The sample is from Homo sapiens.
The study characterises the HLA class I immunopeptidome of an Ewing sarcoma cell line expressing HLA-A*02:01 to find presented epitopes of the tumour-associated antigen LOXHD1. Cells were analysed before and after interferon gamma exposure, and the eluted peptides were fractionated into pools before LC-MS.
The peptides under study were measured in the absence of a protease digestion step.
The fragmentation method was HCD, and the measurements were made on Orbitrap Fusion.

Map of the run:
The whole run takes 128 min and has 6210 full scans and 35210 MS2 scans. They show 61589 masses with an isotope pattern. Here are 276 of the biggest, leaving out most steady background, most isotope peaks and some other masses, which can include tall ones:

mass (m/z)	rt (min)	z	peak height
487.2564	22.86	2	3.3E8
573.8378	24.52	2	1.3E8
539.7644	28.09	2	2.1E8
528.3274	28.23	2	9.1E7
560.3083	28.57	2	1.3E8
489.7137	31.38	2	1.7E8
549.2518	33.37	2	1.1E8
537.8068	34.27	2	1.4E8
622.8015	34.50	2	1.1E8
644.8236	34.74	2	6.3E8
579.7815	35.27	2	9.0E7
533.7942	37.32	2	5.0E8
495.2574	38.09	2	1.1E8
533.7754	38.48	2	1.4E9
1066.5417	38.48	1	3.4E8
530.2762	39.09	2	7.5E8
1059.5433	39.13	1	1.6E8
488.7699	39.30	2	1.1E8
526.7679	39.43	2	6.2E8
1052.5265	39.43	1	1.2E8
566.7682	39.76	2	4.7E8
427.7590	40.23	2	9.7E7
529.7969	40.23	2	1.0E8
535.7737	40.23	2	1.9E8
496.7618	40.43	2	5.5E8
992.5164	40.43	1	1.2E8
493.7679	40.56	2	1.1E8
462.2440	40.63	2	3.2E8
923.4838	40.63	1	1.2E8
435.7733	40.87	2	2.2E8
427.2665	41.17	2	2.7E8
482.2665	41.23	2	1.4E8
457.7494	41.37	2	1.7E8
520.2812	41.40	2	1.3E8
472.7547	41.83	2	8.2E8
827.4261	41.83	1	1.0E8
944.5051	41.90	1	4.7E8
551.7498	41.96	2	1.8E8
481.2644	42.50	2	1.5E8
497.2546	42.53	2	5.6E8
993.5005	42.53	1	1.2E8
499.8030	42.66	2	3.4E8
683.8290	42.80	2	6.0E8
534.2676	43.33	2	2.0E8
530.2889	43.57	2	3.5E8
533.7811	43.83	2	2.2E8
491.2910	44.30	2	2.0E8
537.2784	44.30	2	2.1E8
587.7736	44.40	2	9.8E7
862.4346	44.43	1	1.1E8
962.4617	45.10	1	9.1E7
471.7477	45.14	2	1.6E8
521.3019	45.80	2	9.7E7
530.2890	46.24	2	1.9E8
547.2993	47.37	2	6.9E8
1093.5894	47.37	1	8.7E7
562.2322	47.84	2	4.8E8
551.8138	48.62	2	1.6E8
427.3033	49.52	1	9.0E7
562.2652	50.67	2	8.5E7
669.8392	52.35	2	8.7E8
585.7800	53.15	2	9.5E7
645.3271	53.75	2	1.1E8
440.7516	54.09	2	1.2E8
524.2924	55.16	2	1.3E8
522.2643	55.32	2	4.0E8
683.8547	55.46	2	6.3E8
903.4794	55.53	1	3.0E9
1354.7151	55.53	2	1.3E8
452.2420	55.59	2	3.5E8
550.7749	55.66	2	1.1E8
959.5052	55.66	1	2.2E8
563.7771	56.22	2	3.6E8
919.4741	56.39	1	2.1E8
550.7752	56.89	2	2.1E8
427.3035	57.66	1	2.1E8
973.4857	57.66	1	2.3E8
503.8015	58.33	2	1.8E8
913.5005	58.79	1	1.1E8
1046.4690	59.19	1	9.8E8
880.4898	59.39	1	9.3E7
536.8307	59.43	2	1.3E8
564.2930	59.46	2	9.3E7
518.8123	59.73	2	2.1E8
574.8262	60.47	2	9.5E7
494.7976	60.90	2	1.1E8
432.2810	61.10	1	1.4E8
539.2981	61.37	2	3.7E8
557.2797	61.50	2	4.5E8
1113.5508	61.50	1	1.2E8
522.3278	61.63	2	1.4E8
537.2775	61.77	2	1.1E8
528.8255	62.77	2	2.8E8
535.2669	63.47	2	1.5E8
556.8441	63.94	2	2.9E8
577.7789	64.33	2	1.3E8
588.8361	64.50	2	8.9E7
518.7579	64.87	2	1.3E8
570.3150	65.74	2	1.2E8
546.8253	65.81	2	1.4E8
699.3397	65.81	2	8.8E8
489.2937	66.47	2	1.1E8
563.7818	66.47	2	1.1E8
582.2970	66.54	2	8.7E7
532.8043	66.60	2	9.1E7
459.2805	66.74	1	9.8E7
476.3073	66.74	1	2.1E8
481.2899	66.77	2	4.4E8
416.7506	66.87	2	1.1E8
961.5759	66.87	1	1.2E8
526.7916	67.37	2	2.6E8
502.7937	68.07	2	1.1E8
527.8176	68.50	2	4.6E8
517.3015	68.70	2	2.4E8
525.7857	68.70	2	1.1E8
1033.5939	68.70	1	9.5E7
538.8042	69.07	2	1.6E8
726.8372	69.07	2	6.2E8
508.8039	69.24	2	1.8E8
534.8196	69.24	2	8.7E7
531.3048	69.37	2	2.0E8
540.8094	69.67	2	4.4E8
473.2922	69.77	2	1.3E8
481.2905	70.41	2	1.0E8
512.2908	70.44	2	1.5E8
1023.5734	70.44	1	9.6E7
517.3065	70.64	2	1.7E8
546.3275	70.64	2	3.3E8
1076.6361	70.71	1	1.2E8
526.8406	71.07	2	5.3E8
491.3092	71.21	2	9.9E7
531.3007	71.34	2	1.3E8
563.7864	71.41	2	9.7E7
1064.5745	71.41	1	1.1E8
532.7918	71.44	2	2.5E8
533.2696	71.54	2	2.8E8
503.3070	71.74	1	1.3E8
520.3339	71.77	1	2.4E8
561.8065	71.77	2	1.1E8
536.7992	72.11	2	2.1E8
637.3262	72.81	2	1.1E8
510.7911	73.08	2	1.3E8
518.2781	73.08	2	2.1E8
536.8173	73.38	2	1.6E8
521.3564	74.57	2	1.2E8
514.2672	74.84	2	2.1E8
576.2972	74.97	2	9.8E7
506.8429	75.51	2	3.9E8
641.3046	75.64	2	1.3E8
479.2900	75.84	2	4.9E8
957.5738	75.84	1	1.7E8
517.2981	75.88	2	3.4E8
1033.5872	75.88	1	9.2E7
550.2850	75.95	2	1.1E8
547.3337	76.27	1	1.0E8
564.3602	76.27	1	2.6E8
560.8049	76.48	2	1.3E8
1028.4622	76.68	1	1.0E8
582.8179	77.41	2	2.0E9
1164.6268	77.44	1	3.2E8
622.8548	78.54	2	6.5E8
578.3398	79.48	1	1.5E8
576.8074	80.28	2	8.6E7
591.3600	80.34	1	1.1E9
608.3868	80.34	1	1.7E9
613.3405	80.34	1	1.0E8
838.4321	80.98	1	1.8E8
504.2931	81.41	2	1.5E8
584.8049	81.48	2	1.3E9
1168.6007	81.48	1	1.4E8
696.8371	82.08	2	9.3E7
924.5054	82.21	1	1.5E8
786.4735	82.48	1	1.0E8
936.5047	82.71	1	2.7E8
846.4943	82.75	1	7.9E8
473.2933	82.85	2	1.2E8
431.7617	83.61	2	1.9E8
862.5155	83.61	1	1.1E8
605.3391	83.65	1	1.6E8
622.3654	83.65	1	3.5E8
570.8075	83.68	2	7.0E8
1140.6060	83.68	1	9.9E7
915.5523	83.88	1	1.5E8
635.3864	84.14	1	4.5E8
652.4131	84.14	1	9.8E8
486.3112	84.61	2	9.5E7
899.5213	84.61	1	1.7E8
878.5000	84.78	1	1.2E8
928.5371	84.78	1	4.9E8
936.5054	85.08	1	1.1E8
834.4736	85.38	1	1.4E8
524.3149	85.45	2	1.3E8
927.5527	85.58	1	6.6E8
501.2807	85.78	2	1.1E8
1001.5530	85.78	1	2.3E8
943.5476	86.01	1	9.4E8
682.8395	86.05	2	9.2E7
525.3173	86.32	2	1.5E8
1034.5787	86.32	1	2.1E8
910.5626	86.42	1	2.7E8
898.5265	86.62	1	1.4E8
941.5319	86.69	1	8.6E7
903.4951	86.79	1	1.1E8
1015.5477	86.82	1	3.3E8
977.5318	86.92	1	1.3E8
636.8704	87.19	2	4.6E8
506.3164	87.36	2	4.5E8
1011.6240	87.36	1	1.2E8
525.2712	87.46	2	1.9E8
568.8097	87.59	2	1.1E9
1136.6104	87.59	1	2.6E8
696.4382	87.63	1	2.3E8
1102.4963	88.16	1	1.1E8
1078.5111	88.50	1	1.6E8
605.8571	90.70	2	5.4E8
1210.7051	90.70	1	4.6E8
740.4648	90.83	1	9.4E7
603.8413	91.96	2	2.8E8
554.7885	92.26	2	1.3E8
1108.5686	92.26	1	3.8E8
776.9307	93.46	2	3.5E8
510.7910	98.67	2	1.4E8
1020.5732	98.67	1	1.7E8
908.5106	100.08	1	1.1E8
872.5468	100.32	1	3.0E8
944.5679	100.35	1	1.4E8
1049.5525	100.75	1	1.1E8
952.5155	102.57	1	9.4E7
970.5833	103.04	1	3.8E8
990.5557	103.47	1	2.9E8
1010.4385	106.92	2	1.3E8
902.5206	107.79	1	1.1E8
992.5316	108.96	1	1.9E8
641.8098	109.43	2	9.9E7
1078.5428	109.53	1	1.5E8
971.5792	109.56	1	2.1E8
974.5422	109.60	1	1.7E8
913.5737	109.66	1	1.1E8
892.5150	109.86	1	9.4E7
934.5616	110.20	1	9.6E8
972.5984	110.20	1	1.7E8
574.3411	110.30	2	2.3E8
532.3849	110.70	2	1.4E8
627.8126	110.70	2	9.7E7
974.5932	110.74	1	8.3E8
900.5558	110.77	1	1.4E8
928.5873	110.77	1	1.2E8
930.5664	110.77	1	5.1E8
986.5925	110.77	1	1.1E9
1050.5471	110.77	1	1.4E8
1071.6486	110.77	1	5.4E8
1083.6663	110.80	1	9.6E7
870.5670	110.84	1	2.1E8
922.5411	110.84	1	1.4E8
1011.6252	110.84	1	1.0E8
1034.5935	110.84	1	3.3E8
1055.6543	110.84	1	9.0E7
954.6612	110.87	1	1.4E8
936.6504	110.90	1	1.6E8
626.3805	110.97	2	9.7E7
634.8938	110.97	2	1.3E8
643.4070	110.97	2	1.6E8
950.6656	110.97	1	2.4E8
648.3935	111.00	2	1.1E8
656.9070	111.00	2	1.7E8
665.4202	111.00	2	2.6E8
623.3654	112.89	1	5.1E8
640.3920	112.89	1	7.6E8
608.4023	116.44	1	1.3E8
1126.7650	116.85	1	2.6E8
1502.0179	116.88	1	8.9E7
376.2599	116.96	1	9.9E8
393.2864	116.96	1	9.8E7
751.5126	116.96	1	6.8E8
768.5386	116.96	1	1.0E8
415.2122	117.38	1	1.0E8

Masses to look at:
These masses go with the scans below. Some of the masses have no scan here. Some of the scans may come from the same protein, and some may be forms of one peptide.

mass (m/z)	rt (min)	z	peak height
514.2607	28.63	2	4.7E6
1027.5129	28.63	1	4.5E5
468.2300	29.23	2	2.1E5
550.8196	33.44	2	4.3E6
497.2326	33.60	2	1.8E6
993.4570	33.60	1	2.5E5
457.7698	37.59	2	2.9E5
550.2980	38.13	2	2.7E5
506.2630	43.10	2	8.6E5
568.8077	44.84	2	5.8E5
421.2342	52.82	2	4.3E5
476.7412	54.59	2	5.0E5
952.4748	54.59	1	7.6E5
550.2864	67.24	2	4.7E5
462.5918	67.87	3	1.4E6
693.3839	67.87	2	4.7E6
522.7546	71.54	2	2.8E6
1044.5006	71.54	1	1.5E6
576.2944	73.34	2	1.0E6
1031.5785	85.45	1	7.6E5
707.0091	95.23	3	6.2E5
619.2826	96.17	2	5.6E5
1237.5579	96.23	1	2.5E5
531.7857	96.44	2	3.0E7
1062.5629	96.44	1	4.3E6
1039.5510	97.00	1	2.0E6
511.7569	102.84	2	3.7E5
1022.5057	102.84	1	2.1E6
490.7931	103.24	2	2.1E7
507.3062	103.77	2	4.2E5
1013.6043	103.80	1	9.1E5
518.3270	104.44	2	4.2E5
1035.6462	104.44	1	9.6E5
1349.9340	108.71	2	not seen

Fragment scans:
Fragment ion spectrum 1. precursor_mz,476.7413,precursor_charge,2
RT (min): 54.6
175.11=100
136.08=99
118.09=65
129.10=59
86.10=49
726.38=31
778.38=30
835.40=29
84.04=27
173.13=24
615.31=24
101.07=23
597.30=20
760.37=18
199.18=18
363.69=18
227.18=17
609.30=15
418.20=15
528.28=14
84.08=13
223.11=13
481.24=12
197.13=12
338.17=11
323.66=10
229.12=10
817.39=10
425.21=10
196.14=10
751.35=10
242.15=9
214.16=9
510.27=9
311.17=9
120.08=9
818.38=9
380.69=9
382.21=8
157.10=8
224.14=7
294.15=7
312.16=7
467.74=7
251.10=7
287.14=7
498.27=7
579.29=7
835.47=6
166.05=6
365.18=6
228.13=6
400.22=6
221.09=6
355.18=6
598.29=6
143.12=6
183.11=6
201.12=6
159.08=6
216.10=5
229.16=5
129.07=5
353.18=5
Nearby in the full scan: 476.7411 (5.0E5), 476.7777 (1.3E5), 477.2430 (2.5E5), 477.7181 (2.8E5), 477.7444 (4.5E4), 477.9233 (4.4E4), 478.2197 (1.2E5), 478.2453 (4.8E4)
Fragment annotation: 118.09 y1+ | 175.11 y2+ | 338.17 y3+ | 425.21 y4+ | 242.15 b2+ | 400.22 b4+ | 528.28 b5+ | 615.31 b6+ | 778.38 b7+ | 835.40 b8+ | 157.10 y2-H2O+ | 224.14 b2-H2O+ | 311.17 b3-H2O+ | 312.16 b3-NH3+ | 382.21 b4-H2O+ | 510.27 b5-H2O+ | 597.30 b6-H2O+ | 760.37 b7-H2O+ | 817.39 b8-H2O+ | 818.38 b8-NH3+ | 101.07 a1+ | 214.16 a2+ | 467.74 parent-H2O++ | 159.08 internal SA | 173.13 internal LS-CO | 183.11 internal LS-H2O | 201.12 internal LS | 216.10 internal QS | 221.09 internal YG | 223.11 internal SY-CO | 251.10 internal SY | 287.14 internal SAQ | 84.04 imm Q-NH3 | 86.10 imm L/I | 136.08 imm Y
Proposed sequence: QLSAQSYGV
Reliability: 99%

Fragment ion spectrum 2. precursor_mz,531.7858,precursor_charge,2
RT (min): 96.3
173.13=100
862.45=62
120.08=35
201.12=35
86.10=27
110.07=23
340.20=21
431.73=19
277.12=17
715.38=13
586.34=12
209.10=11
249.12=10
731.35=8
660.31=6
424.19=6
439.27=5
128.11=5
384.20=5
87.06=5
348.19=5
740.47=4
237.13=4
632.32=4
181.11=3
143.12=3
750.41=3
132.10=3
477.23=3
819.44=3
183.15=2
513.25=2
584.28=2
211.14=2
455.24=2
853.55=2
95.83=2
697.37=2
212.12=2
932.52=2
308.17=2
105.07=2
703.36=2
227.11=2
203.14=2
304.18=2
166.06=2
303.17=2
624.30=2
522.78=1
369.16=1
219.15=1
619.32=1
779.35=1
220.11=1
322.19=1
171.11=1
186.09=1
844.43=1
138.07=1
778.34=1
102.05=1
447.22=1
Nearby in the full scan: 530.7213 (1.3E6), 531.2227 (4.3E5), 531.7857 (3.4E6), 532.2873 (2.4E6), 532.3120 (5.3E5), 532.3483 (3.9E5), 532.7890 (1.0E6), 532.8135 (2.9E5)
Fragment annotation: 132.10 y1+ | 203.14 y2+ | 340.20 y3+ | 439.27 y4+ | 586.34 y5+ | 715.38 y6+ | 862.45 y7+ | 431.73 y7++ | 201.12 b2+ | 348.19 b3+ | 477.23 b4+ | 624.30 b5+ | 322.19 y3-H2O+ | 697.37 y6-H2O+ | 844.43 y7-H2O+ | 173.13 a2+ | 522.78 parent-H2O++ | 181.11 internal HA-CO | 209.10 internal HA | 237.13 internal VH | 249.12 internal FE-CO | 277.12 internal FE | 308.17 internal VHA | 384.20 internal FVH | 424.19 internal FEF | 455.24 internal FVHA | 513.25 internal EFVH | 86.10 imm L/I | 102.05 imm E | 110.07 imm H | 120.08 imm F
Proposed sequence: SIFEFVHAL
Reliability: 99%

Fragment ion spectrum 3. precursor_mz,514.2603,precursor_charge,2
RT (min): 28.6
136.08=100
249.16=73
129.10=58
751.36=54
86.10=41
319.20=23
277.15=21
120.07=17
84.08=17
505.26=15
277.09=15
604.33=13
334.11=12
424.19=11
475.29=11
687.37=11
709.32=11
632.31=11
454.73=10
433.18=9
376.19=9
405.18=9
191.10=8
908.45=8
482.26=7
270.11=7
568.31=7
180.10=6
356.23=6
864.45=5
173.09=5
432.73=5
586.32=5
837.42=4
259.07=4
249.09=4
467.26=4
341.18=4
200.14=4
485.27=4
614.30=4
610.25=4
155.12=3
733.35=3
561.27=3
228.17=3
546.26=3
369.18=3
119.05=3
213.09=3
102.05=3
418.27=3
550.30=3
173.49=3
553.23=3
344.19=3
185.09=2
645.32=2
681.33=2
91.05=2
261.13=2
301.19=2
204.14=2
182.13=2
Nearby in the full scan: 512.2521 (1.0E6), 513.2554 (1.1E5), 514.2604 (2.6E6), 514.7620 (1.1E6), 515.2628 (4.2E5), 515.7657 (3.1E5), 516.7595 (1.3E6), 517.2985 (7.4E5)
Fragment annotation: 120.07 y1+ | 191.10 y2+ | 319.20 y3+ | 418.27 y4+ | 475.29 y5+ | 604.33 y6+ | 751.36 y7+ | 376.19 y7++ | 864.45 y8+ | 432.73 y8++ | 277.15 b2+ | 424.19 b3+ | 553.23 b4+ | 610.25 b5+ | 709.32 b6+ | 837.42 b7+ | 908.45 b8+ | 454.73 b8++ | 102.05 y1-H2O+ | 173.09 y2-H2O+ | 301.19 y3-H2O+ | 586.32 y6-H2O+ | 687.37 y7-CH4SO+ | 733.35 y7-H2O+ | 344.19 y7-CH4SO++ | 546.26 b5-CH4SO+ | 645.32 b6-CH4SO+ | 249.16 a2+ | 681.33 a6+ | 482.26 parent-CH4SO++ | 505.26 parent-H2O++ | 200.14 internal KA | 228.17 internal VK | 249.09 internal M(+15.99)E-CO | 259.07 internal M(+15.99)E-H2O | 261.13 internal IM(+15.99) | 277.09 internal M(+15.99)E | 334.11 internal M(+15.99)EG | 356.23 internal GVKA | 433.18 internal M(+15.99)EGV | 84.08 imm K-NH3 | 86.10 imm L/I | 136.08 imm Y
Proposed sequence: YIM(+15.99)EGVKAT
Reliability: 99%

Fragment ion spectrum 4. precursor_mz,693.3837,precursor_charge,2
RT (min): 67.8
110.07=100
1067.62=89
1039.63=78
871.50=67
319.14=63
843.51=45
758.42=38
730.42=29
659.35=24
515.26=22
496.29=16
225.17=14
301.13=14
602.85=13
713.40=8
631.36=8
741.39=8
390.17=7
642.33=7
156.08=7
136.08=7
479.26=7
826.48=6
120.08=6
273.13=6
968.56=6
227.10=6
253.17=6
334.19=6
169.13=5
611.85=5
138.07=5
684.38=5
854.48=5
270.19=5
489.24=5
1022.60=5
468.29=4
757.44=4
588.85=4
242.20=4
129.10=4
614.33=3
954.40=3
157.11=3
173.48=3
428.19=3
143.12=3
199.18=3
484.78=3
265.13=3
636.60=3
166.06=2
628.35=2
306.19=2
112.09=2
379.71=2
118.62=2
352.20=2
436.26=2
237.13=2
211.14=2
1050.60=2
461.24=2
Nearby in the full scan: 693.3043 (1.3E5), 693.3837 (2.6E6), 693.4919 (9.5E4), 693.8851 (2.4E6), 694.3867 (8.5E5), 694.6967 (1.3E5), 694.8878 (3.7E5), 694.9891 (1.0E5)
Fragment annotation: 319.14 y2+ | 515.26 y4+ | 628.35 y5+ | 270.19 b2+ | 496.29 b4+ | 659.35 b5+ | 758.42 b6+ | 379.71 b6++ | 871.50 b7+ | 436.26 b7++ | 968.56 b8+ | 484.78 b8++ | 1067.62 b9+ | 602.85 b10++ | 301.13 y2-H2O+ | 253.17 b2-NH3+ | 479.26 b4-NH3+ | 642.33 b5-NH3+ | 741.39 b6-NH3+ | 854.48 b7-NH3+ | 1050.60 b9-NH3+ | 242.20 a2+ | 468.29 a4+ | 631.36 a5+ | 730.42 a6+ | 843.51 a7+ | 1039.63 a9+ | 684.38 parent-H2O++ | 211.14 internal LP | 227.10 internal PE | 237.13 internal VH | 334.19 internal PVH | 390.17 internal PEY | 489.24 internal PEYV | 110.07 imm H | 112.09 imm R-NH3 | 136.08 imm Y
Proposed sequence: RLPEYVIPVHY
Reliability: 99%

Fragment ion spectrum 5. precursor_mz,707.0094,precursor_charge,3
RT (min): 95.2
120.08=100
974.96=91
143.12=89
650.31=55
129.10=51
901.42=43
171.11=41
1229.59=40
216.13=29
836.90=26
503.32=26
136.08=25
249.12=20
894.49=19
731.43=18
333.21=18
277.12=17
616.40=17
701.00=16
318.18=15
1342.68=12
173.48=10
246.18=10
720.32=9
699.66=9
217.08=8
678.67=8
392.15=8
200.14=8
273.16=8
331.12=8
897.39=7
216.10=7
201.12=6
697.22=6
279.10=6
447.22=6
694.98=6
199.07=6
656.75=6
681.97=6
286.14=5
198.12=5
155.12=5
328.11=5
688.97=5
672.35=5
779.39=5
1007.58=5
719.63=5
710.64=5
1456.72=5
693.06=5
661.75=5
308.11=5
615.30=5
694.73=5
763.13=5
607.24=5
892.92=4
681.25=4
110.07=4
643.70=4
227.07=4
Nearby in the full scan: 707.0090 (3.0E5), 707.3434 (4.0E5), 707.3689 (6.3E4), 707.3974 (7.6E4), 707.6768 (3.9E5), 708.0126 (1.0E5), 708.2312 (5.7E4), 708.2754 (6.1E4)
Fragment annotation: no ion series assigned
Proposed sequence: not identified

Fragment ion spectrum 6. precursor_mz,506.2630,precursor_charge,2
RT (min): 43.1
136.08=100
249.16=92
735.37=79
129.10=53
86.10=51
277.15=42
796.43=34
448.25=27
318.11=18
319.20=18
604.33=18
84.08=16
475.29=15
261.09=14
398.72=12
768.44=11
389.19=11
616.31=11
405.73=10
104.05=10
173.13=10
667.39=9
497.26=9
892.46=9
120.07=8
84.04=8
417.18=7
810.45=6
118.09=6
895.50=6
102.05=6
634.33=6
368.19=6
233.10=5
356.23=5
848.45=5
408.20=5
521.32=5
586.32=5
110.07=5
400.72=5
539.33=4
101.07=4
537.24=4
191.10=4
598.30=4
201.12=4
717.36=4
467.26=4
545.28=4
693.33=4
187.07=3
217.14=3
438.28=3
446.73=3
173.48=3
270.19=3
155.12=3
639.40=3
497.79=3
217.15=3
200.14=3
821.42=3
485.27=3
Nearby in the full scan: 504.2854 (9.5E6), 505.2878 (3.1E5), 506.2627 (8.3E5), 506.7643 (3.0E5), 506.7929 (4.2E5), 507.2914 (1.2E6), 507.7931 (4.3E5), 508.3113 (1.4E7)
Against scan 3, the neutral mass is about 15.99 Da lighter. The peaks in common include scan 3's b2+, y1+, y2+, y3+, y5+ and y6+. Moved by the same mass: scan 3's b3+ to 408.20, b4+ to 537.24, b6+ to 693.33, b7+ to 821.42, b8+ to 892.46.
Fragment annotation: 120.07 y1+ | 191.10 y2+ | 319.20 y3+ | 475.29 y5+ | 604.33 y6+ | 735.37 y7+ | 368.19 y7++ | 848.45 y8+ | 277.15 b2+ | 408.20 b3+ | 537.24 b4+ | 693.33 b6+ | 821.42 b7+ | 892.46 b8+ | 446.73 b8++ | 102.05 y1-H2O+ | 201.12 y4-NH3++ | 586.32 y6-H2O+ | 717.36 y7-H2O+ | 249.16 a2+ | 497.26 parent-H2O++ | 187.07 internal EG | 200.14 internal KA | 233.10 internal ME-CO | 261.09 internal ME | 318.11 internal MEG | 356.23 internal GVKA | 417.18 internal MEGV | 84.04 imm E-H2O | 84.08 imm K-NH3 | 86.10 imm L/I | 104.05 imm M | 136.08 imm Y
Proposed sequence: YIMEGVKAT
Reliability: 99%

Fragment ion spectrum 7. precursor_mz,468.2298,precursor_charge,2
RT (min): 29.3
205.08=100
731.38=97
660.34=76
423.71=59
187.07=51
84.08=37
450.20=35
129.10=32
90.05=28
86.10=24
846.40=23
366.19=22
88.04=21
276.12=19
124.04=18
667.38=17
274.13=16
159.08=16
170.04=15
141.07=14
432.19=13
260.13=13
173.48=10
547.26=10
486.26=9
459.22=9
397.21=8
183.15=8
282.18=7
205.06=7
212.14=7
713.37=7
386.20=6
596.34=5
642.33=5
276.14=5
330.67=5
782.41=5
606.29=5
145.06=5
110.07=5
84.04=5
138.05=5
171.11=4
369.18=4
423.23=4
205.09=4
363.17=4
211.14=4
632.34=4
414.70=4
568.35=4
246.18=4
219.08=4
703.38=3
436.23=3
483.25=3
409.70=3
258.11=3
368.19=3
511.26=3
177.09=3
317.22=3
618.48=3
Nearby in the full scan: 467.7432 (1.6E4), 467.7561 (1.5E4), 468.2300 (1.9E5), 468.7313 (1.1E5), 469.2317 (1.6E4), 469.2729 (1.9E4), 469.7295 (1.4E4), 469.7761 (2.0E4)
Fragment annotation: 90.05 y1+ | 205.08 y2+ | 276.12 y3+ | 486.26 y5+ | 276.14 b2+ | 363.17 b3+ | 450.20 b4+ | 547.26 b5+ | 274.13 b5++ | 660.34 b6+ | 330.67 b6++ | 731.38 b7+ | 366.19 b7++ | 846.40 b8+ | 423.71 b8++ | 187.07 y2-H2O+ | 258.11 y3-H2O+ | 212.14 b2-CH4SO+ | 386.20 b4-CH4SO+ | 432.19 b4-H2O+ | 483.25 b5-CH4SO+ | 596.34 b6-CH4SO+ | 642.33 b6-H2O+ | 667.38 b7-CH4SO+ | 713.37 b7-H2O+ | 782.41 b8-CH4SO+ | 414.70 b8-H2O++ | 632.34 a6+ | 703.38 a7+ | 436.23 parent-CH4SO++ | 459.22 parent-H2O++ | 183.15 internal PL-CO | 211.14 internal PL | 282.18 internal PLA | 397.21 internal PLAD | 84.08 imm K-NH3 | 86.10 imm L/I | 88.04 imm D
Proposed sequence: KM(+15.99)SSPLADA
Reliability: 99%

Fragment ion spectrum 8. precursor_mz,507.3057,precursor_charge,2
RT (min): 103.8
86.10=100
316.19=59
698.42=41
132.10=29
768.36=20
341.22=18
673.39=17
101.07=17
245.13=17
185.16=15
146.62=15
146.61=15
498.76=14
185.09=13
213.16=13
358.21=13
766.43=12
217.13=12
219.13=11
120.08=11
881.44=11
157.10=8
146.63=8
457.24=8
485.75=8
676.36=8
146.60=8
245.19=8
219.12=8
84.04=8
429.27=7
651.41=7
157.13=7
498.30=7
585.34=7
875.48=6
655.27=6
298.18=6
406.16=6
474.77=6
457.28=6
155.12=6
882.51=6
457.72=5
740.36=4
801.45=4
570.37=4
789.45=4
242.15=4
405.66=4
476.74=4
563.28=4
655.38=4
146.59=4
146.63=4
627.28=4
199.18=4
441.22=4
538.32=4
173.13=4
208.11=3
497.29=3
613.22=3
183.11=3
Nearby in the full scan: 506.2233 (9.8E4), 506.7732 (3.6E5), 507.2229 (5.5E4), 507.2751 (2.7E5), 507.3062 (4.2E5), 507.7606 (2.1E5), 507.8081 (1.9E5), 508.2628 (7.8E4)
Fragment annotation: 132.10 y1+ | 219.13 y2+ | 316.19 y3+ | 429.27 y4+ | 673.39 y6+ | 801.45 y7+ | 213.16 b2+ | 341.22 b3+ | 585.34 b5+ | 698.42 b6+ | 882.51 b8+ | 298.18 y3-H2O+ | 655.38 y6-H2O+ | 185.16 a2+ | 498.30 parent-H2O++ | 157.10 internal PS-CO | 185.09 internal PS | 217.13 internal PF-CO | 242.15 internal LQ | 245.13 internal PF | 358.21 internal PFL | 84.04 imm Q-NH3 | 86.10 imm L/I | 101.07 imm Q | 120.08 imm F
Proposed sequence: VLQPFLPSI
Reliability: 99%

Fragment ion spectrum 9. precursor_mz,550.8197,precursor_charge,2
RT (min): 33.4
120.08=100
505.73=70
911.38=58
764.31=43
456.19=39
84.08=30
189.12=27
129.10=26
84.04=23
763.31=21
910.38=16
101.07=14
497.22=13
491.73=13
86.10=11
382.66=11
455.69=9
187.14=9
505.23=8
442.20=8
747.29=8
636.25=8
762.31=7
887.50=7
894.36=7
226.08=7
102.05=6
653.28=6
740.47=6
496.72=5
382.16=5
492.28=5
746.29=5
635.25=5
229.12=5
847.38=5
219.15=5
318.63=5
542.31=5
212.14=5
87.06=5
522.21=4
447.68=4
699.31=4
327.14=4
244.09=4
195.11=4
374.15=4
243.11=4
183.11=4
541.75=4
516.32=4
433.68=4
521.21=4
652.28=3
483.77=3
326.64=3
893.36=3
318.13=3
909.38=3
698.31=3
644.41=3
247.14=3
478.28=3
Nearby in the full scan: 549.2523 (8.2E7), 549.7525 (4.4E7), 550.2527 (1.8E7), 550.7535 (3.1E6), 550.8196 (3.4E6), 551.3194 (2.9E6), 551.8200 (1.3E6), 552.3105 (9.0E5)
Fragment annotation: 740.47 b6+ | 492.28 b8++ | 229.12 y2-H2O+ | 483.77 b8-NH3++ | 542.31 parent-NH3++ | 84.04 imm E-H2O | 84.08 imm K-NH3 | 86.10 imm L/I | 87.06 imm N | 101.07 imm Q | 102.05 imm E
Proposed sequence: KLKELQNEV
Reliability: 85%

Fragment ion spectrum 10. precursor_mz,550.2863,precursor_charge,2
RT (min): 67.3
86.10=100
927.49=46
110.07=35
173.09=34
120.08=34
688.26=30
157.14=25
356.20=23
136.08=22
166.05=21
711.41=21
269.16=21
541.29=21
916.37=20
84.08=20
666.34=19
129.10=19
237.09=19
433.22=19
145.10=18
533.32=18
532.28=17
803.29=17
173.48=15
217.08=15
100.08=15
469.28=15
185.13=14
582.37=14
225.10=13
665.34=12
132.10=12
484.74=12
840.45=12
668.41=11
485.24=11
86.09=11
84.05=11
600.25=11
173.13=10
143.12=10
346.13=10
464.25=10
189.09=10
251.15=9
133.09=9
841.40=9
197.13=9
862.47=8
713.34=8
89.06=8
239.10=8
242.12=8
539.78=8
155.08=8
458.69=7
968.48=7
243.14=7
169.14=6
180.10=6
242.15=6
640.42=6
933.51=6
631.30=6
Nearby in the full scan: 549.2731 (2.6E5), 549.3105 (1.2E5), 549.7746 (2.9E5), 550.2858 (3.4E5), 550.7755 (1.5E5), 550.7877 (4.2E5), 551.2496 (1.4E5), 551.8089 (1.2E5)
Fragment annotation: 132.10 y1+ | 269.16 y2+ | 356.20 y3+ | 469.28 y4+ | 582.37 y5+ | 711.41 y6+ | 840.45 y7+ | 927.49 y8+ | 464.25 y8++ | 173.09 b2+ | 631.30 b6+ | 968.48 b9+ | 484.74 b9++ | 251.15 y2-H2O+ | 155.08 b2-H2O+ | 242.12 b3-H2O+ | 145.10 a2+ | 541.29 parent-H2O++ | 189.09 internal TS | 217.08 internal SE | 225.10 internal SH | 243.14 internal EL | 346.13 internal SEE | 84.05 imm E-H2O | 86.10 imm L/I | 110.07 imm H
Proposed sequence: ATSEELLSHL
Reliability: 99%

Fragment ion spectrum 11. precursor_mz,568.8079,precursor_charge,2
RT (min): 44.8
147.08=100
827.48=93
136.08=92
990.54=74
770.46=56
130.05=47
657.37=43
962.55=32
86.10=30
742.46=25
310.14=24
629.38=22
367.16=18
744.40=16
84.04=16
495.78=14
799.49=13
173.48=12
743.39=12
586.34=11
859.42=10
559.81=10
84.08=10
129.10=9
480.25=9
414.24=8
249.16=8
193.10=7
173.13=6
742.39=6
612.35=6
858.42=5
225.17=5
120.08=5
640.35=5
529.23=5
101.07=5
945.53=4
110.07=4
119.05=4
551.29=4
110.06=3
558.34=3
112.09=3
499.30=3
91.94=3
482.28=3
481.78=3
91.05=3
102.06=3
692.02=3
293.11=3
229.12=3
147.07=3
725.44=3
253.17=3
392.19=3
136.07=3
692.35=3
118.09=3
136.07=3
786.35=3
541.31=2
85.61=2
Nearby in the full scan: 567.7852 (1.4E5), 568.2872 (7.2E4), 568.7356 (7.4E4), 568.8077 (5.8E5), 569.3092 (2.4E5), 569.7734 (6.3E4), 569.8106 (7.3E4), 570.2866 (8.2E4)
Fragment annotation: 147.08 y1+ | 310.14 y2+ | 367.16 y3+ | 480.25 y4+ | 551.29 y5+ | 499.30 b5+ | 586.34 b6+ | 657.37 b7+ | 770.46 b8+ | 827.48 b9+ | 414.24 b9++ | 990.54 b10+ | 495.78 b10++ | 130.05 y1-NH3+ | 293.11 y2-NH3+ | 253.17 b2-NH3+ | 482.28 b5-NH3+ | 640.35 b7-NH3+ | 558.34 a6+ | 629.38 a7+ | 742.46 a8+ | 799.49 a9+ | 962.55 a10+ | 559.81 parent-H2O++ | 84.04 imm Q-NH3 | 86.10 imm L/I | 101.07 imm Q | 112.09 imm R-NH3 | 136.08 imm Y
Proposed sequence: RLASASALGYQ
Reliability: 99%

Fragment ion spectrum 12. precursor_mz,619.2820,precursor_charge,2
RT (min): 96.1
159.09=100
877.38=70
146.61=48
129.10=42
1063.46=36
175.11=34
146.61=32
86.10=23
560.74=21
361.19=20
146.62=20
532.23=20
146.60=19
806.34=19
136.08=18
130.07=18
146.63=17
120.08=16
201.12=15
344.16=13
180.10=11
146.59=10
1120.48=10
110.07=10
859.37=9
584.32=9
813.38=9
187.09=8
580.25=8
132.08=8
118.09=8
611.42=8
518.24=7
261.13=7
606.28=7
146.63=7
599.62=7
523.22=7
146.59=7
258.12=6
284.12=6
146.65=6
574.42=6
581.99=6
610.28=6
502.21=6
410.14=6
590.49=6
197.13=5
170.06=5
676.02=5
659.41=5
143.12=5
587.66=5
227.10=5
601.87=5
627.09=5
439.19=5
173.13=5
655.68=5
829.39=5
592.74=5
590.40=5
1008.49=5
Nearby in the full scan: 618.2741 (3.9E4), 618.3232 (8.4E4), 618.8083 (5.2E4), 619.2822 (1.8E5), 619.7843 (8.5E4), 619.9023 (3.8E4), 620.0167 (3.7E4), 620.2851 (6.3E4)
Fragment annotation: 118.09 y1+ | 175.11 y2+ | 361.19 y3+ | 261.13 b2+ | 523.22 b4+ | 580.25 b5+ | 806.34 b7+ | 877.38 b8+ | 1063.46 b9+ | 1120.48 b10+ | 197.13 b2-CH4SO+ | 813.38 b8-CH4SO+ | 859.37 b8-H2O+ | 610.28 parent-H2O++ | 227.10 internal PE | 258.12 internal AW | 284.12 internal GPE | 410.14 internal M(+15.99)FD | 86.10 imm L/I | 120.08 imm F | 159.09 imm W
Proposed sequence: IM(+15.99)FDGPEAWGV
Reliability: 99%

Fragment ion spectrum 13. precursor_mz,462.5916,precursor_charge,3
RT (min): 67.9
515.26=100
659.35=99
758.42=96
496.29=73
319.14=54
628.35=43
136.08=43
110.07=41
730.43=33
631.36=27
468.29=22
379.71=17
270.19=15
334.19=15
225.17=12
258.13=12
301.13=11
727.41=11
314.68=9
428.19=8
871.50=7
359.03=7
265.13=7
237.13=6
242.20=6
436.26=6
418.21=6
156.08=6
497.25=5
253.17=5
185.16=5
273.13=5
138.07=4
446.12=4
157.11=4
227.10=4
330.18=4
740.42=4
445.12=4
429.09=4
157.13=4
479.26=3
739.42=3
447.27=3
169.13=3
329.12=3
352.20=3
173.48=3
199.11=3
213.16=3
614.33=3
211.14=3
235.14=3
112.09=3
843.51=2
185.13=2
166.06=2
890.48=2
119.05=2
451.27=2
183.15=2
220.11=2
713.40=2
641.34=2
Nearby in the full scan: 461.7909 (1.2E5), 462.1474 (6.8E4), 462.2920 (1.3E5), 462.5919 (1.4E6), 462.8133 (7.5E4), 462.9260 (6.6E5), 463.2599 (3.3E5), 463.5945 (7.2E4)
The same neutral mass as scan 4, at another charge and at about the same time. The peaks in common include that scan's b5+, b6+, b6++, b7+, b7++, y2+, y4+ and y5+.
Fragment annotation: 319.14 y2+ | 418.21 y3+ | 515.26 y4+ | 258.13 y4++ | 628.35 y5+ | 314.68 y5++ | 727.41 y6+ | 890.48 y7+ | 270.19 b2+ | 496.29 b4+ | 659.35 b5+ | 330.18 b5++ | 758.42 b6+ | 379.71 b6++ | 871.50 b7+ | 436.26 b7++ | 301.13 y2-H2O+ | 497.25 y4-H2O+ | 253.17 b2-NH3+ | 479.26 b4-NH3+ | 641.34 b5-H2O+ | 740.42 b6-H2O+ | 242.20 a2+ | 468.29 a4+ | 631.36 a5+ | 730.43 a6+ | 843.51 a7+ | 183.15 internal LP-CO | 185.16 internal VI-CO | 199.11 internal PE-CO | 211.14 internal LP | 213.16 internal VI | 227.10 internal PE | 237.13 internal VH | 334.19 internal PVH | 447.27 internal IPVH | 110.07 imm H | 112.09 imm R-NH3 | 136.08 imm Y
Proposed sequence: RLPEYVIPVHY
Reliability: 99%

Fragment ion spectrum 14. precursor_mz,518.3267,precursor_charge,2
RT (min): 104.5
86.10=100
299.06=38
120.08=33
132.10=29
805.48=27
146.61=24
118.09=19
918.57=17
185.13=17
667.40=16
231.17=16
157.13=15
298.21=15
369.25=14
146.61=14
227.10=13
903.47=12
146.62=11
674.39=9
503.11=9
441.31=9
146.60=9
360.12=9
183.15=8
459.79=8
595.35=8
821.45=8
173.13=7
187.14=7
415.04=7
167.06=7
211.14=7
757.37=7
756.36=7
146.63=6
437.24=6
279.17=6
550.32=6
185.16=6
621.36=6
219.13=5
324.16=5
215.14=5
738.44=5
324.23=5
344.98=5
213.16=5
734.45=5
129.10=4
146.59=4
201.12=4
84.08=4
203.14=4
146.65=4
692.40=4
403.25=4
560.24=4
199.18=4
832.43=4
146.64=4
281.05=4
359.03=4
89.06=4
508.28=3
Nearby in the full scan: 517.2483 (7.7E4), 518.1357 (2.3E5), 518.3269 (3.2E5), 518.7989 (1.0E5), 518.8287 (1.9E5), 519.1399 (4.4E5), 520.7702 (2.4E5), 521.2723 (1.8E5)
Fragment annotation: 118.09 y1+ | 231.17 y2+ | 441.31 y4+ | 667.40 y6+ | 738.44 y7+ | 185.13 b2+ | 298.21 b3+ | 369.25 b4+ | 595.35 b6+ | 692.40 b7+ | 805.48 b8+ | 918.57 b9+ | 213.16 y2-H2O+ | 674.39 b7-H2O+ | 157.13 a2+ | 183.15 internal PL-CO | 211.14 internal PL | 227.10 internal PE | 324.16 internal PEP | 324.23 internal PLL | 437.24 internal PEPL | 550.32 internal PEPLL | 86.10 imm L/I
Proposed sequence: ALLAPEPLLV
Reliability: 99%

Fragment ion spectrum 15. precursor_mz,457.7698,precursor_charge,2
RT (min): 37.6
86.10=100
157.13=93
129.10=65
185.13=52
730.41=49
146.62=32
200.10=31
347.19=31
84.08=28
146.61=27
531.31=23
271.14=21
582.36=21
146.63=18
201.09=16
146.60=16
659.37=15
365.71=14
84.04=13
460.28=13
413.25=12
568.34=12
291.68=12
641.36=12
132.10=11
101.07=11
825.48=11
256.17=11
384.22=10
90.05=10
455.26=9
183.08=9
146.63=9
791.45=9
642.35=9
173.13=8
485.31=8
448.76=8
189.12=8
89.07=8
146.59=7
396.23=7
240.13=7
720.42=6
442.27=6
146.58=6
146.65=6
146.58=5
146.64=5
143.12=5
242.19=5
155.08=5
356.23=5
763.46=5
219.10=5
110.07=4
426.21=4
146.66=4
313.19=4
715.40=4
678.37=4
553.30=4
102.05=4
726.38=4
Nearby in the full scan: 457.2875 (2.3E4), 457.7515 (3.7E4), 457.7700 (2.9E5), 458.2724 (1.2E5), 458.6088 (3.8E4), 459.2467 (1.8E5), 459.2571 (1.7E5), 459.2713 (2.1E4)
Fragment annotation: 90.05 y1+ | 219.10 y2+ | 347.19 y3+ | 460.28 y4+ | 531.31 y5+ | 659.37 y6+ | 730.41 y7+ | 365.71 y7++ | 185.13 b2+ | 256.17 b3+ | 384.22 b4+ | 455.26 b5+ | 568.34 b6+ | 825.48 b8+ | 413.25 b8++ | 201.09 y2-H2O+ | 442.27 y4-H2O+ | 641.36 y6-H2O+ | 642.35 y6-NH3+ | 157.13 a2+ | 356.23 a4+ | 448.76 parent-H2O++ | 200.10 internal AQ | 242.19 internal IK | 271.14 internal AQA | 313.19 internal LAQ | 84.04 imm E-H2O | 84.08 imm K-NH3 | 86.10 imm L/I | 101.07 imm Q | 102.05 imm E
Proposed sequence: ALAQAIKEA
Reliability: 99%

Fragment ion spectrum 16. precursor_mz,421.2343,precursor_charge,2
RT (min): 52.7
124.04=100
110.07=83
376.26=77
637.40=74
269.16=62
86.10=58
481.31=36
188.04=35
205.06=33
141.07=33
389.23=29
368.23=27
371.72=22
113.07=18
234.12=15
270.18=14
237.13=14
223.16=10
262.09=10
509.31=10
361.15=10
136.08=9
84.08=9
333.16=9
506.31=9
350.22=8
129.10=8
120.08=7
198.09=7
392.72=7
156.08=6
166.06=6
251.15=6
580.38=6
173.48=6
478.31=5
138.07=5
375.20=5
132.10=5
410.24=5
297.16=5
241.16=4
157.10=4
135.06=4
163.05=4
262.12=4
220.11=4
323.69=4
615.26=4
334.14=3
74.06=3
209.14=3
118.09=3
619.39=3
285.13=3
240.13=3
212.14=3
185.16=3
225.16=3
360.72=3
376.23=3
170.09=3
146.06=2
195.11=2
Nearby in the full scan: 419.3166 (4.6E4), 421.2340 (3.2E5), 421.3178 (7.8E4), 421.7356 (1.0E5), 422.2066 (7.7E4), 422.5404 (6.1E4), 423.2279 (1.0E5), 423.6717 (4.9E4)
Fragment annotation: 132.10 y1+ | 269.16 y2+ | 368.23 y3+ | 481.31 y4+ | 241.16 y4++ | 580.38 y5+ | 637.40 y6+ | 392.72 y7++ | 205.06 b2+ | 262.09 b3+ | 361.15 b4+ | 251.15 y2-H2O+ | 350.22 y3-H2O+ | 360.72 y7-CH4SO++ | 141.07 b2-CH4SO+ | 198.09 b3-CH4SO+ | 297.16 b4-CH4SO+ | 410.24 b5-CH4SO+ | 509.31 b6-CH4SO+ | 333.16 a4+ | 389.23 parent-CH4SO++ | 129.10 internal GV-CO | 157.10 internal GV | 209.14 internal VH-CO | 237.13 internal VH | 270.18 internal GVI | 86.10 imm L/I | 110.07 imm H
Proposed sequence: GM(+15.99)GVIVHI
Reliability: 99%

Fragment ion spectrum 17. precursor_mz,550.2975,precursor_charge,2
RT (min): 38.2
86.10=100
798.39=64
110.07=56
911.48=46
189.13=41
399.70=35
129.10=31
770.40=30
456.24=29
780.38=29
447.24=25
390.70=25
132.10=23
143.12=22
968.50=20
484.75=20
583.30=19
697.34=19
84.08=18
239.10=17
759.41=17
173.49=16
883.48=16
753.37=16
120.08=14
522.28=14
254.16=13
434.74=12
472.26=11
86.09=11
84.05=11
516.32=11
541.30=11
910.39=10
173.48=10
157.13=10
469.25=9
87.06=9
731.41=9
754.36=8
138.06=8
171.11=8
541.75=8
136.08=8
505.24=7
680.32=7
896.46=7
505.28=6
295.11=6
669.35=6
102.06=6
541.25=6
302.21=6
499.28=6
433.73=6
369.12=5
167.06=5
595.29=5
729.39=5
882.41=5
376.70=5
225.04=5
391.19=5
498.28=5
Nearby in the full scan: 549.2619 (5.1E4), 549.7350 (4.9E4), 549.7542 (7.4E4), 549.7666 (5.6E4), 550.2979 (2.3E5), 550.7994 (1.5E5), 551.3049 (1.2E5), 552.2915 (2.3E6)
Fragment annotation: 132.10 y1+ | 189.13 y2+ | 302.21 y3+ | 759.41 y7+ | 254.16 b2+ | 469.25 b4+ | 583.30 b5+ | 697.34 b6+ | 798.39 b7+ | 399.70 b7++ | 911.48 b8+ | 456.24 b8++ | 968.50 b9+ | 484.75 b9++ | 171.11 y2-H2O+ | 680.32 b6-NH3+ | 780.38 b7-H2O+ | 390.70 b7-H2O++ | 391.19 b7-NH3++ | 447.24 b8-H2O++ | 669.35 a6+ | 770.40 a7+ | 883.48 a8+ | 541.30 parent-H2O++ | 84.05 imm Q-NH3 | 86.10 imm L/I | 87.06 imm N
Proposed sequence: RPSQNNTIGL
Reliability: 99%

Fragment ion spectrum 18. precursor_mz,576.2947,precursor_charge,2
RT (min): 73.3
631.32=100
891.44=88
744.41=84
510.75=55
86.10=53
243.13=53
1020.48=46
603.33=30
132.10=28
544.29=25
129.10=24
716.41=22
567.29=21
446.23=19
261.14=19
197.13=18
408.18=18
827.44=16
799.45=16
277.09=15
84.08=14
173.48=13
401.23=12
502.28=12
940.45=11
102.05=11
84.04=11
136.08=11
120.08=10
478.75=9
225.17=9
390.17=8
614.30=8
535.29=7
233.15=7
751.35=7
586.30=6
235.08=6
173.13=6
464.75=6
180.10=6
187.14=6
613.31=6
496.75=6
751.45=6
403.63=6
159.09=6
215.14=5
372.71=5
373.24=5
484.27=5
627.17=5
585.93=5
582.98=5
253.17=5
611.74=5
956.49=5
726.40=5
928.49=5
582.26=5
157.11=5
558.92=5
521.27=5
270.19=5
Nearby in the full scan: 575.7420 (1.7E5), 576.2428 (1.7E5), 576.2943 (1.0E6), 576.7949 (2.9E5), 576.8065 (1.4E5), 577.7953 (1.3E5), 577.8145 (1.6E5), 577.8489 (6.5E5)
Fragment annotation: 132.10 y1+ | 261.14 y2+ | 408.18 y3+ | 521.27 y4+ | 751.35 y6+ | 270.19 b2+ | 401.23 b3+ | 502.28 b4+ | 631.32 b5+ | 744.41 b6+ | 372.71 b6++ | 891.44 b7+ | 446.23 b7++ | 1020.48 b8+ | 510.75 b8++ | 243.13 y2-H2O+ | 390.17 y3-H2O+ | 253.17 b2-NH3+ | 484.27 b4-H2O+ | 613.31 b5-H2O+ | 614.30 b5-NH3+ | 726.40 b6-H2O+ | 827.44 b7-CH4SO+ | 956.49 b8-CH4SO+ | 373.24 a3+ | 603.33 a5+ | 716.41 a6+ | 544.29 parent-CH4SO++ | 567.29 parent-H2O++ | 277.09 internal M(+15.99)E | 84.04 imm E-H2O | 86.10 imm L/I | 102.05 imm E
Proposed sequence: RLMTELM(+15.99)EL
Reliability: 99%

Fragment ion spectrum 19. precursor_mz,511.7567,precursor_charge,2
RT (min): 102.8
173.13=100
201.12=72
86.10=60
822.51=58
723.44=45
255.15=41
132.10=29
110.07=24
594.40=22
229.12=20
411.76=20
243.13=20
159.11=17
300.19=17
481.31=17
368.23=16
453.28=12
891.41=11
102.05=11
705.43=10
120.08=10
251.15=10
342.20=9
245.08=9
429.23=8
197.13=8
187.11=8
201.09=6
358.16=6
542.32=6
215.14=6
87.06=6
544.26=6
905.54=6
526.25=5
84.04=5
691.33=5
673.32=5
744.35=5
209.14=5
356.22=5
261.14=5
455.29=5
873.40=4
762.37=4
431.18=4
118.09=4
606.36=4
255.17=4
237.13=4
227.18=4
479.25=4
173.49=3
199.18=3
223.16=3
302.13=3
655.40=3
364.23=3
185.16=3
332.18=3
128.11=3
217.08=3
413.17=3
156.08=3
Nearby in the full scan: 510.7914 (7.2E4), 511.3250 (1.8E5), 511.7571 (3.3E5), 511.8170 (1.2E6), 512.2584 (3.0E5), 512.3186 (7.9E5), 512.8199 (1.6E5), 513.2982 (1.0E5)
Fragment annotation: 132.10 y1+ | 261.14 y2+ | 332.18 y3+ | 479.25 y4+ | 187.11 b2+ | 302.13 b3+ | 431.18 b4+ | 544.26 b5+ | 691.33 b6+ | 762.37 b7+ | 891.41 b8+ | 243.13 y2-H2O+ | 413.17 b4-H2O+ | 526.25 b5-H2O+ | 673.32 b6-H2O+ | 744.35 b7-H2O+ | 873.40 b8-H2O+ | 159.11 a2+ | 358.16 internal DEL | 84.04 imm E-H2O | 86.10 imm L/I | 102.05 imm E | 120.08 imm F
Proposed sequence: SVDELFAEI
Reliability: 99%
Further peaks fit a co-eluting peptide: SLVEIILHV, charge 2, m/z 511.82; its peaks: 118.09 y1+ | 201.12 b2+ | 255.15 y2+ | 300.19 b3+ | 368.23 y3+ | 429.23 b4+ | 481.31 y4+ | 542.32 b5+ | 594.40 y5+ | 655.40 b6+ | 723.44 y6+ | 822.51 y7+ | 905.54 b8+

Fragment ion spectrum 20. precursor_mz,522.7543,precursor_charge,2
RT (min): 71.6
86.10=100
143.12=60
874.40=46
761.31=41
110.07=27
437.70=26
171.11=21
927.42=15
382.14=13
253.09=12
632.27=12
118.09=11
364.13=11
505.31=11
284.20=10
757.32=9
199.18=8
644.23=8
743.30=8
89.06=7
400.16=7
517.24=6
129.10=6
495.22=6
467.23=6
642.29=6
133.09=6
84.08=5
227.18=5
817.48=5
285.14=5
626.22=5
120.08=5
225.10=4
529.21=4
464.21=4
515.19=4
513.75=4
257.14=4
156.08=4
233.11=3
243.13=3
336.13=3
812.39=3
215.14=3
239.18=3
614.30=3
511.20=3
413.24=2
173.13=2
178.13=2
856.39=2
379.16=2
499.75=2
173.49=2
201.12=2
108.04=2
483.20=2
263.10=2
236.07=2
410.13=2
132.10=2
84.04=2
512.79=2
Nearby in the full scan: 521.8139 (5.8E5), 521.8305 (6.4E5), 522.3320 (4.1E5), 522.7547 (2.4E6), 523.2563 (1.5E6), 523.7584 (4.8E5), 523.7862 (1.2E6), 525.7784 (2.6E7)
Fragment annotation: 118.09 y1+ | 233.11 y2+ | 517.24 y4+ | 632.27 y5+ | 761.31 y6+ | 874.40 y7+ | 437.70 y7++ | 171.11 b2+ | 284.20 b3+ | 413.24 b4+ | 812.39 b7+ | 927.42 b8+ | 464.21 b8++ | 743.30 y6-H2O+ | 856.39 y7-H2O+ | 143.12 a2+ | 513.75 parent-H2O++ | 199.18 internal LI-CO | 215.14 internal IE-CO | 225.10 internal DH-CO | 227.18 internal LI | 243.13 internal IE | 253.09 internal DH | 257.14 internal HF-CO | 263.10 internal FD | 285.14 internal HF | 364.13 internal EDH-H2O | 382.14 internal EDH | 400.16 internal DHF | 495.22 internal IEDH | 515.19 internal DHFD | 529.21 internal EDHF | 84.04 imm E-H2O | 86.10 imm L/I | 110.07 imm H | 120.08 imm F
Proposed sequence: GLIEDHFDV
Reliability: 99%

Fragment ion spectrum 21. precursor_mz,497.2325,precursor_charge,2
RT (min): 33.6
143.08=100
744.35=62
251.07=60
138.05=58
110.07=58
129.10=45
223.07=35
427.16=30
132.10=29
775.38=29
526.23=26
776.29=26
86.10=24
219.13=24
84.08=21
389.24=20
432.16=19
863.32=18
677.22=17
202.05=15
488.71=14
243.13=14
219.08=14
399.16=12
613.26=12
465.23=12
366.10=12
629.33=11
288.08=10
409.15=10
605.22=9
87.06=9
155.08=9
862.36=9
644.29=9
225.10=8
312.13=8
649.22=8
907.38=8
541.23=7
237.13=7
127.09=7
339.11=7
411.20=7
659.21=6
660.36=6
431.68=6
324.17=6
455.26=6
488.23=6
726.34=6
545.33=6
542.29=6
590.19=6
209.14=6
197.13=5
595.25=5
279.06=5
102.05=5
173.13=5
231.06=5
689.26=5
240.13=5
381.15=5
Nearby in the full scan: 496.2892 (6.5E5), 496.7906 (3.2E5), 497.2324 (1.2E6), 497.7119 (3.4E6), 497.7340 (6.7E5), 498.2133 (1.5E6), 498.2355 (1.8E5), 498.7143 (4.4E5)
Fragment annotation: 132.10 y1+ | 389.24 y3+ | 545.33 y5+ | 660.36 y6+ | 775.38 y7+ | 219.08 b2+ | 605.22 b6+ | 862.36 b8+ | 431.68 b8++ | 243.13 y2-H2O+ | 155.08 b2-CH4SO+ | 541.23 b6-CH4SO+ | 465.23 parent-CH4SO++ | 488.23 parent-H2O++ | 84.08 imm K-NH3 | 86.10 imm L/I | 102.05 imm E
Proposed sequence: AM(+15.99)DDGVKEL
Reliability: 99%

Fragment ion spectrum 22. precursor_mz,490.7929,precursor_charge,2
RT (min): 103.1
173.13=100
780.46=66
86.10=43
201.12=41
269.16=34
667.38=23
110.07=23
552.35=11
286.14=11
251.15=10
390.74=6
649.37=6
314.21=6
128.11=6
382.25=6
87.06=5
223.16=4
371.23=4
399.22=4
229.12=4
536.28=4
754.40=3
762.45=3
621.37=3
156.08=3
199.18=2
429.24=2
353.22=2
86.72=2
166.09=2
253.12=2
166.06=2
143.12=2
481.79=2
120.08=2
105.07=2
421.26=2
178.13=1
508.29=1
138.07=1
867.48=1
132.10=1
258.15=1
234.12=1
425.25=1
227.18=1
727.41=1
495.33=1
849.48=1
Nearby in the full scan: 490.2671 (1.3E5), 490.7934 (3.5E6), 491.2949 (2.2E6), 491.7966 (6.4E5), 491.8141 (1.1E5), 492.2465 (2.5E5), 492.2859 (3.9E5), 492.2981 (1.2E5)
Fragment annotation: 132.10 y1+ | 269.16 y2+ | 382.25 y3+ | 495.33 y4+ | 552.35 y5+ | 667.38 y6+ | 780.46 y7+ | 390.74 y7++ | 201.12 b2+ | 314.21 b3+ | 429.24 b4+ | 849.48 b8+ | 425.25 b8++ | 251.15 y2-H2O+ | 649.37 y6-H2O+ | 762.45 y7-H2O+ | 173.13 a2+ | 481.79 parent-H2O++ | 199.18 internal IL-CO | 227.18 internal IL | 229.12 internal LD | 286.14 internal LDG | 399.22 internal ILDG | 421.26 internal GLIH | 86.10 imm L/I | 110.07 imm H
Proposed sequence: SILDGLIHL
Reliability: 99%

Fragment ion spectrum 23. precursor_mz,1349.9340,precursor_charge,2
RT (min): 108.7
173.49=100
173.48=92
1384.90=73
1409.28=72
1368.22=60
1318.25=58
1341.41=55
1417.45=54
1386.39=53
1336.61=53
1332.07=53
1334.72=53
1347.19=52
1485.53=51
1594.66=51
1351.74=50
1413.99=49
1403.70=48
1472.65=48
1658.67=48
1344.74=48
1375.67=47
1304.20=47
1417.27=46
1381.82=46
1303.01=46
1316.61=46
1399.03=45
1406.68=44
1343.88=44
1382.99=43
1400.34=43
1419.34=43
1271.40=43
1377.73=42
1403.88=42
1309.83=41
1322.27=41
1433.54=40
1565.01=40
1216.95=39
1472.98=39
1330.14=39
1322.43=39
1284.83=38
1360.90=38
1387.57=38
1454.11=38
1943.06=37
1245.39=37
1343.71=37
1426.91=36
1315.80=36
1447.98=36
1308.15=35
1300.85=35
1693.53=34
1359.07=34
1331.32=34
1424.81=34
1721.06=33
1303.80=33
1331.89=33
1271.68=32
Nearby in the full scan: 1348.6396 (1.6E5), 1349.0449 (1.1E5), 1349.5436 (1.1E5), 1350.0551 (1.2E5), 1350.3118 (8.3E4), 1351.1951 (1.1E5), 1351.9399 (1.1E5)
Fragment annotation: no ion series assigned
Proposed sequence: none found

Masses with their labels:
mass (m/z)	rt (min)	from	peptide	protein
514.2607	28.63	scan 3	YIM(+15.99)EGVKAT	RNF114
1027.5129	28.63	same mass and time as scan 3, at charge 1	YIM(+15.99)EGVKAT	RNF114
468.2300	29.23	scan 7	KM(+15.99)SSPLADA	NUP153
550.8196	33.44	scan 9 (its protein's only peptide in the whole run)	KLKELQNEV	PABPN1 (rests on one peptide)
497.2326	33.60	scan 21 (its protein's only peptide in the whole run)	AM(+15.99)DDGVKEL	SNX9 (rests on one peptide)
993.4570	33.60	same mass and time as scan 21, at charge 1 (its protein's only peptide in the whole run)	AM(+15.99)DDGVKEL	SNX9 (rests on one peptide)
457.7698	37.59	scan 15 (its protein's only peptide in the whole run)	ALAQAIKEA	EPB41L3 (rests on one peptide)
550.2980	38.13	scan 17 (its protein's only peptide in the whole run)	RPSQNNTIGL	INTS2 (rests on one peptide)
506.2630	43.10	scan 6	YIMEGVKAT	RNF114
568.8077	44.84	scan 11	RLASASALGYQ	ZNF703
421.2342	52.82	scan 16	GM(+15.99)GVIVHI	PSMB3
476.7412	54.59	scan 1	QLSAQSYGV	NUP153
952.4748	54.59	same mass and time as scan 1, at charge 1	QLSAQSYGV	NUP153
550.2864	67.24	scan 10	ATSEELLSHL	ZNF703 (or a close relative)
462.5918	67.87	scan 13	RLPEYVIPVHY	ERAP1
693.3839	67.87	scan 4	RLPEYVIPVHY	ERAP1
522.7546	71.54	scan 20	GLIEDHFDV	ERAP1
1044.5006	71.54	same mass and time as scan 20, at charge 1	GLIEDHFDV	ERAP1
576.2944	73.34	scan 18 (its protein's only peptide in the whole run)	RLMTELM(+15.99)EL	DPY19L4 (rests on one peptide)
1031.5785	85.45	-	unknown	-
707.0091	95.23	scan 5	unknown	-
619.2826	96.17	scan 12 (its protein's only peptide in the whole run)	IM(+15.99)FDGPEAWGV	ZER1 (rests on one peptide)
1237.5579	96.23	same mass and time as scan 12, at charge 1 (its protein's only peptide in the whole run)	IM(+15.99)FDGPEAWGV	ZER1 (rests on one peptide)
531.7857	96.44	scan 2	SIFEFVHAL	IPO9
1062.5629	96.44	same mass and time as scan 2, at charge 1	SIFEFVHAL	IPO9
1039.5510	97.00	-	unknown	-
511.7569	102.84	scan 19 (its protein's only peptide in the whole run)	SVDELFAEI	RAP2B (rests on one peptide)
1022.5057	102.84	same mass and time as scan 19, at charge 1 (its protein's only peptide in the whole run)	SVDELFAEI	RAP2B (rests on one peptide)
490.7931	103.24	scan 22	SILDGLIHL	IPO9
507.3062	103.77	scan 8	VLQPFLPSI	IPO9
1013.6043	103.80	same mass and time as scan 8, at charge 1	VLQPFLPSI	IPO9
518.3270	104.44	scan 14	ALLAPEPLLV	ERAP1
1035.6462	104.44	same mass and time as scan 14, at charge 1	ALLAPEPLLV	ERAP1
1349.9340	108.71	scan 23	unknown	-

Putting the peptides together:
- Scans 1 and 7: 2 peptides of Nuclear pore complex protein Nup153 (NUP153, P49790). These scans cover residues 295-303 and 317-325 of its 1475 residues.
- Scans 2, 8 and 22: 3 peptides of Importin-9 (IPO9, Q96P70). These scans cover residues 335-343 and 556-571 of its 1041 residues.
- Scans 4, 13, 14 and 20: 3 peptides of Endoplasmic reticulum aminopeptidase 1 (ERAP1, Q9NZ08). These scans cover residues 53-63, 132-141 and 230-238 of its 941 residues.
- Scans 10 and 11: 2 peptides of Zinc finger protein 703 (ZNF703, Q9H7S9). These scans cover residues 472-481 and 580-590 of its 590 residues. 1 of the peptides could also come from a close relative.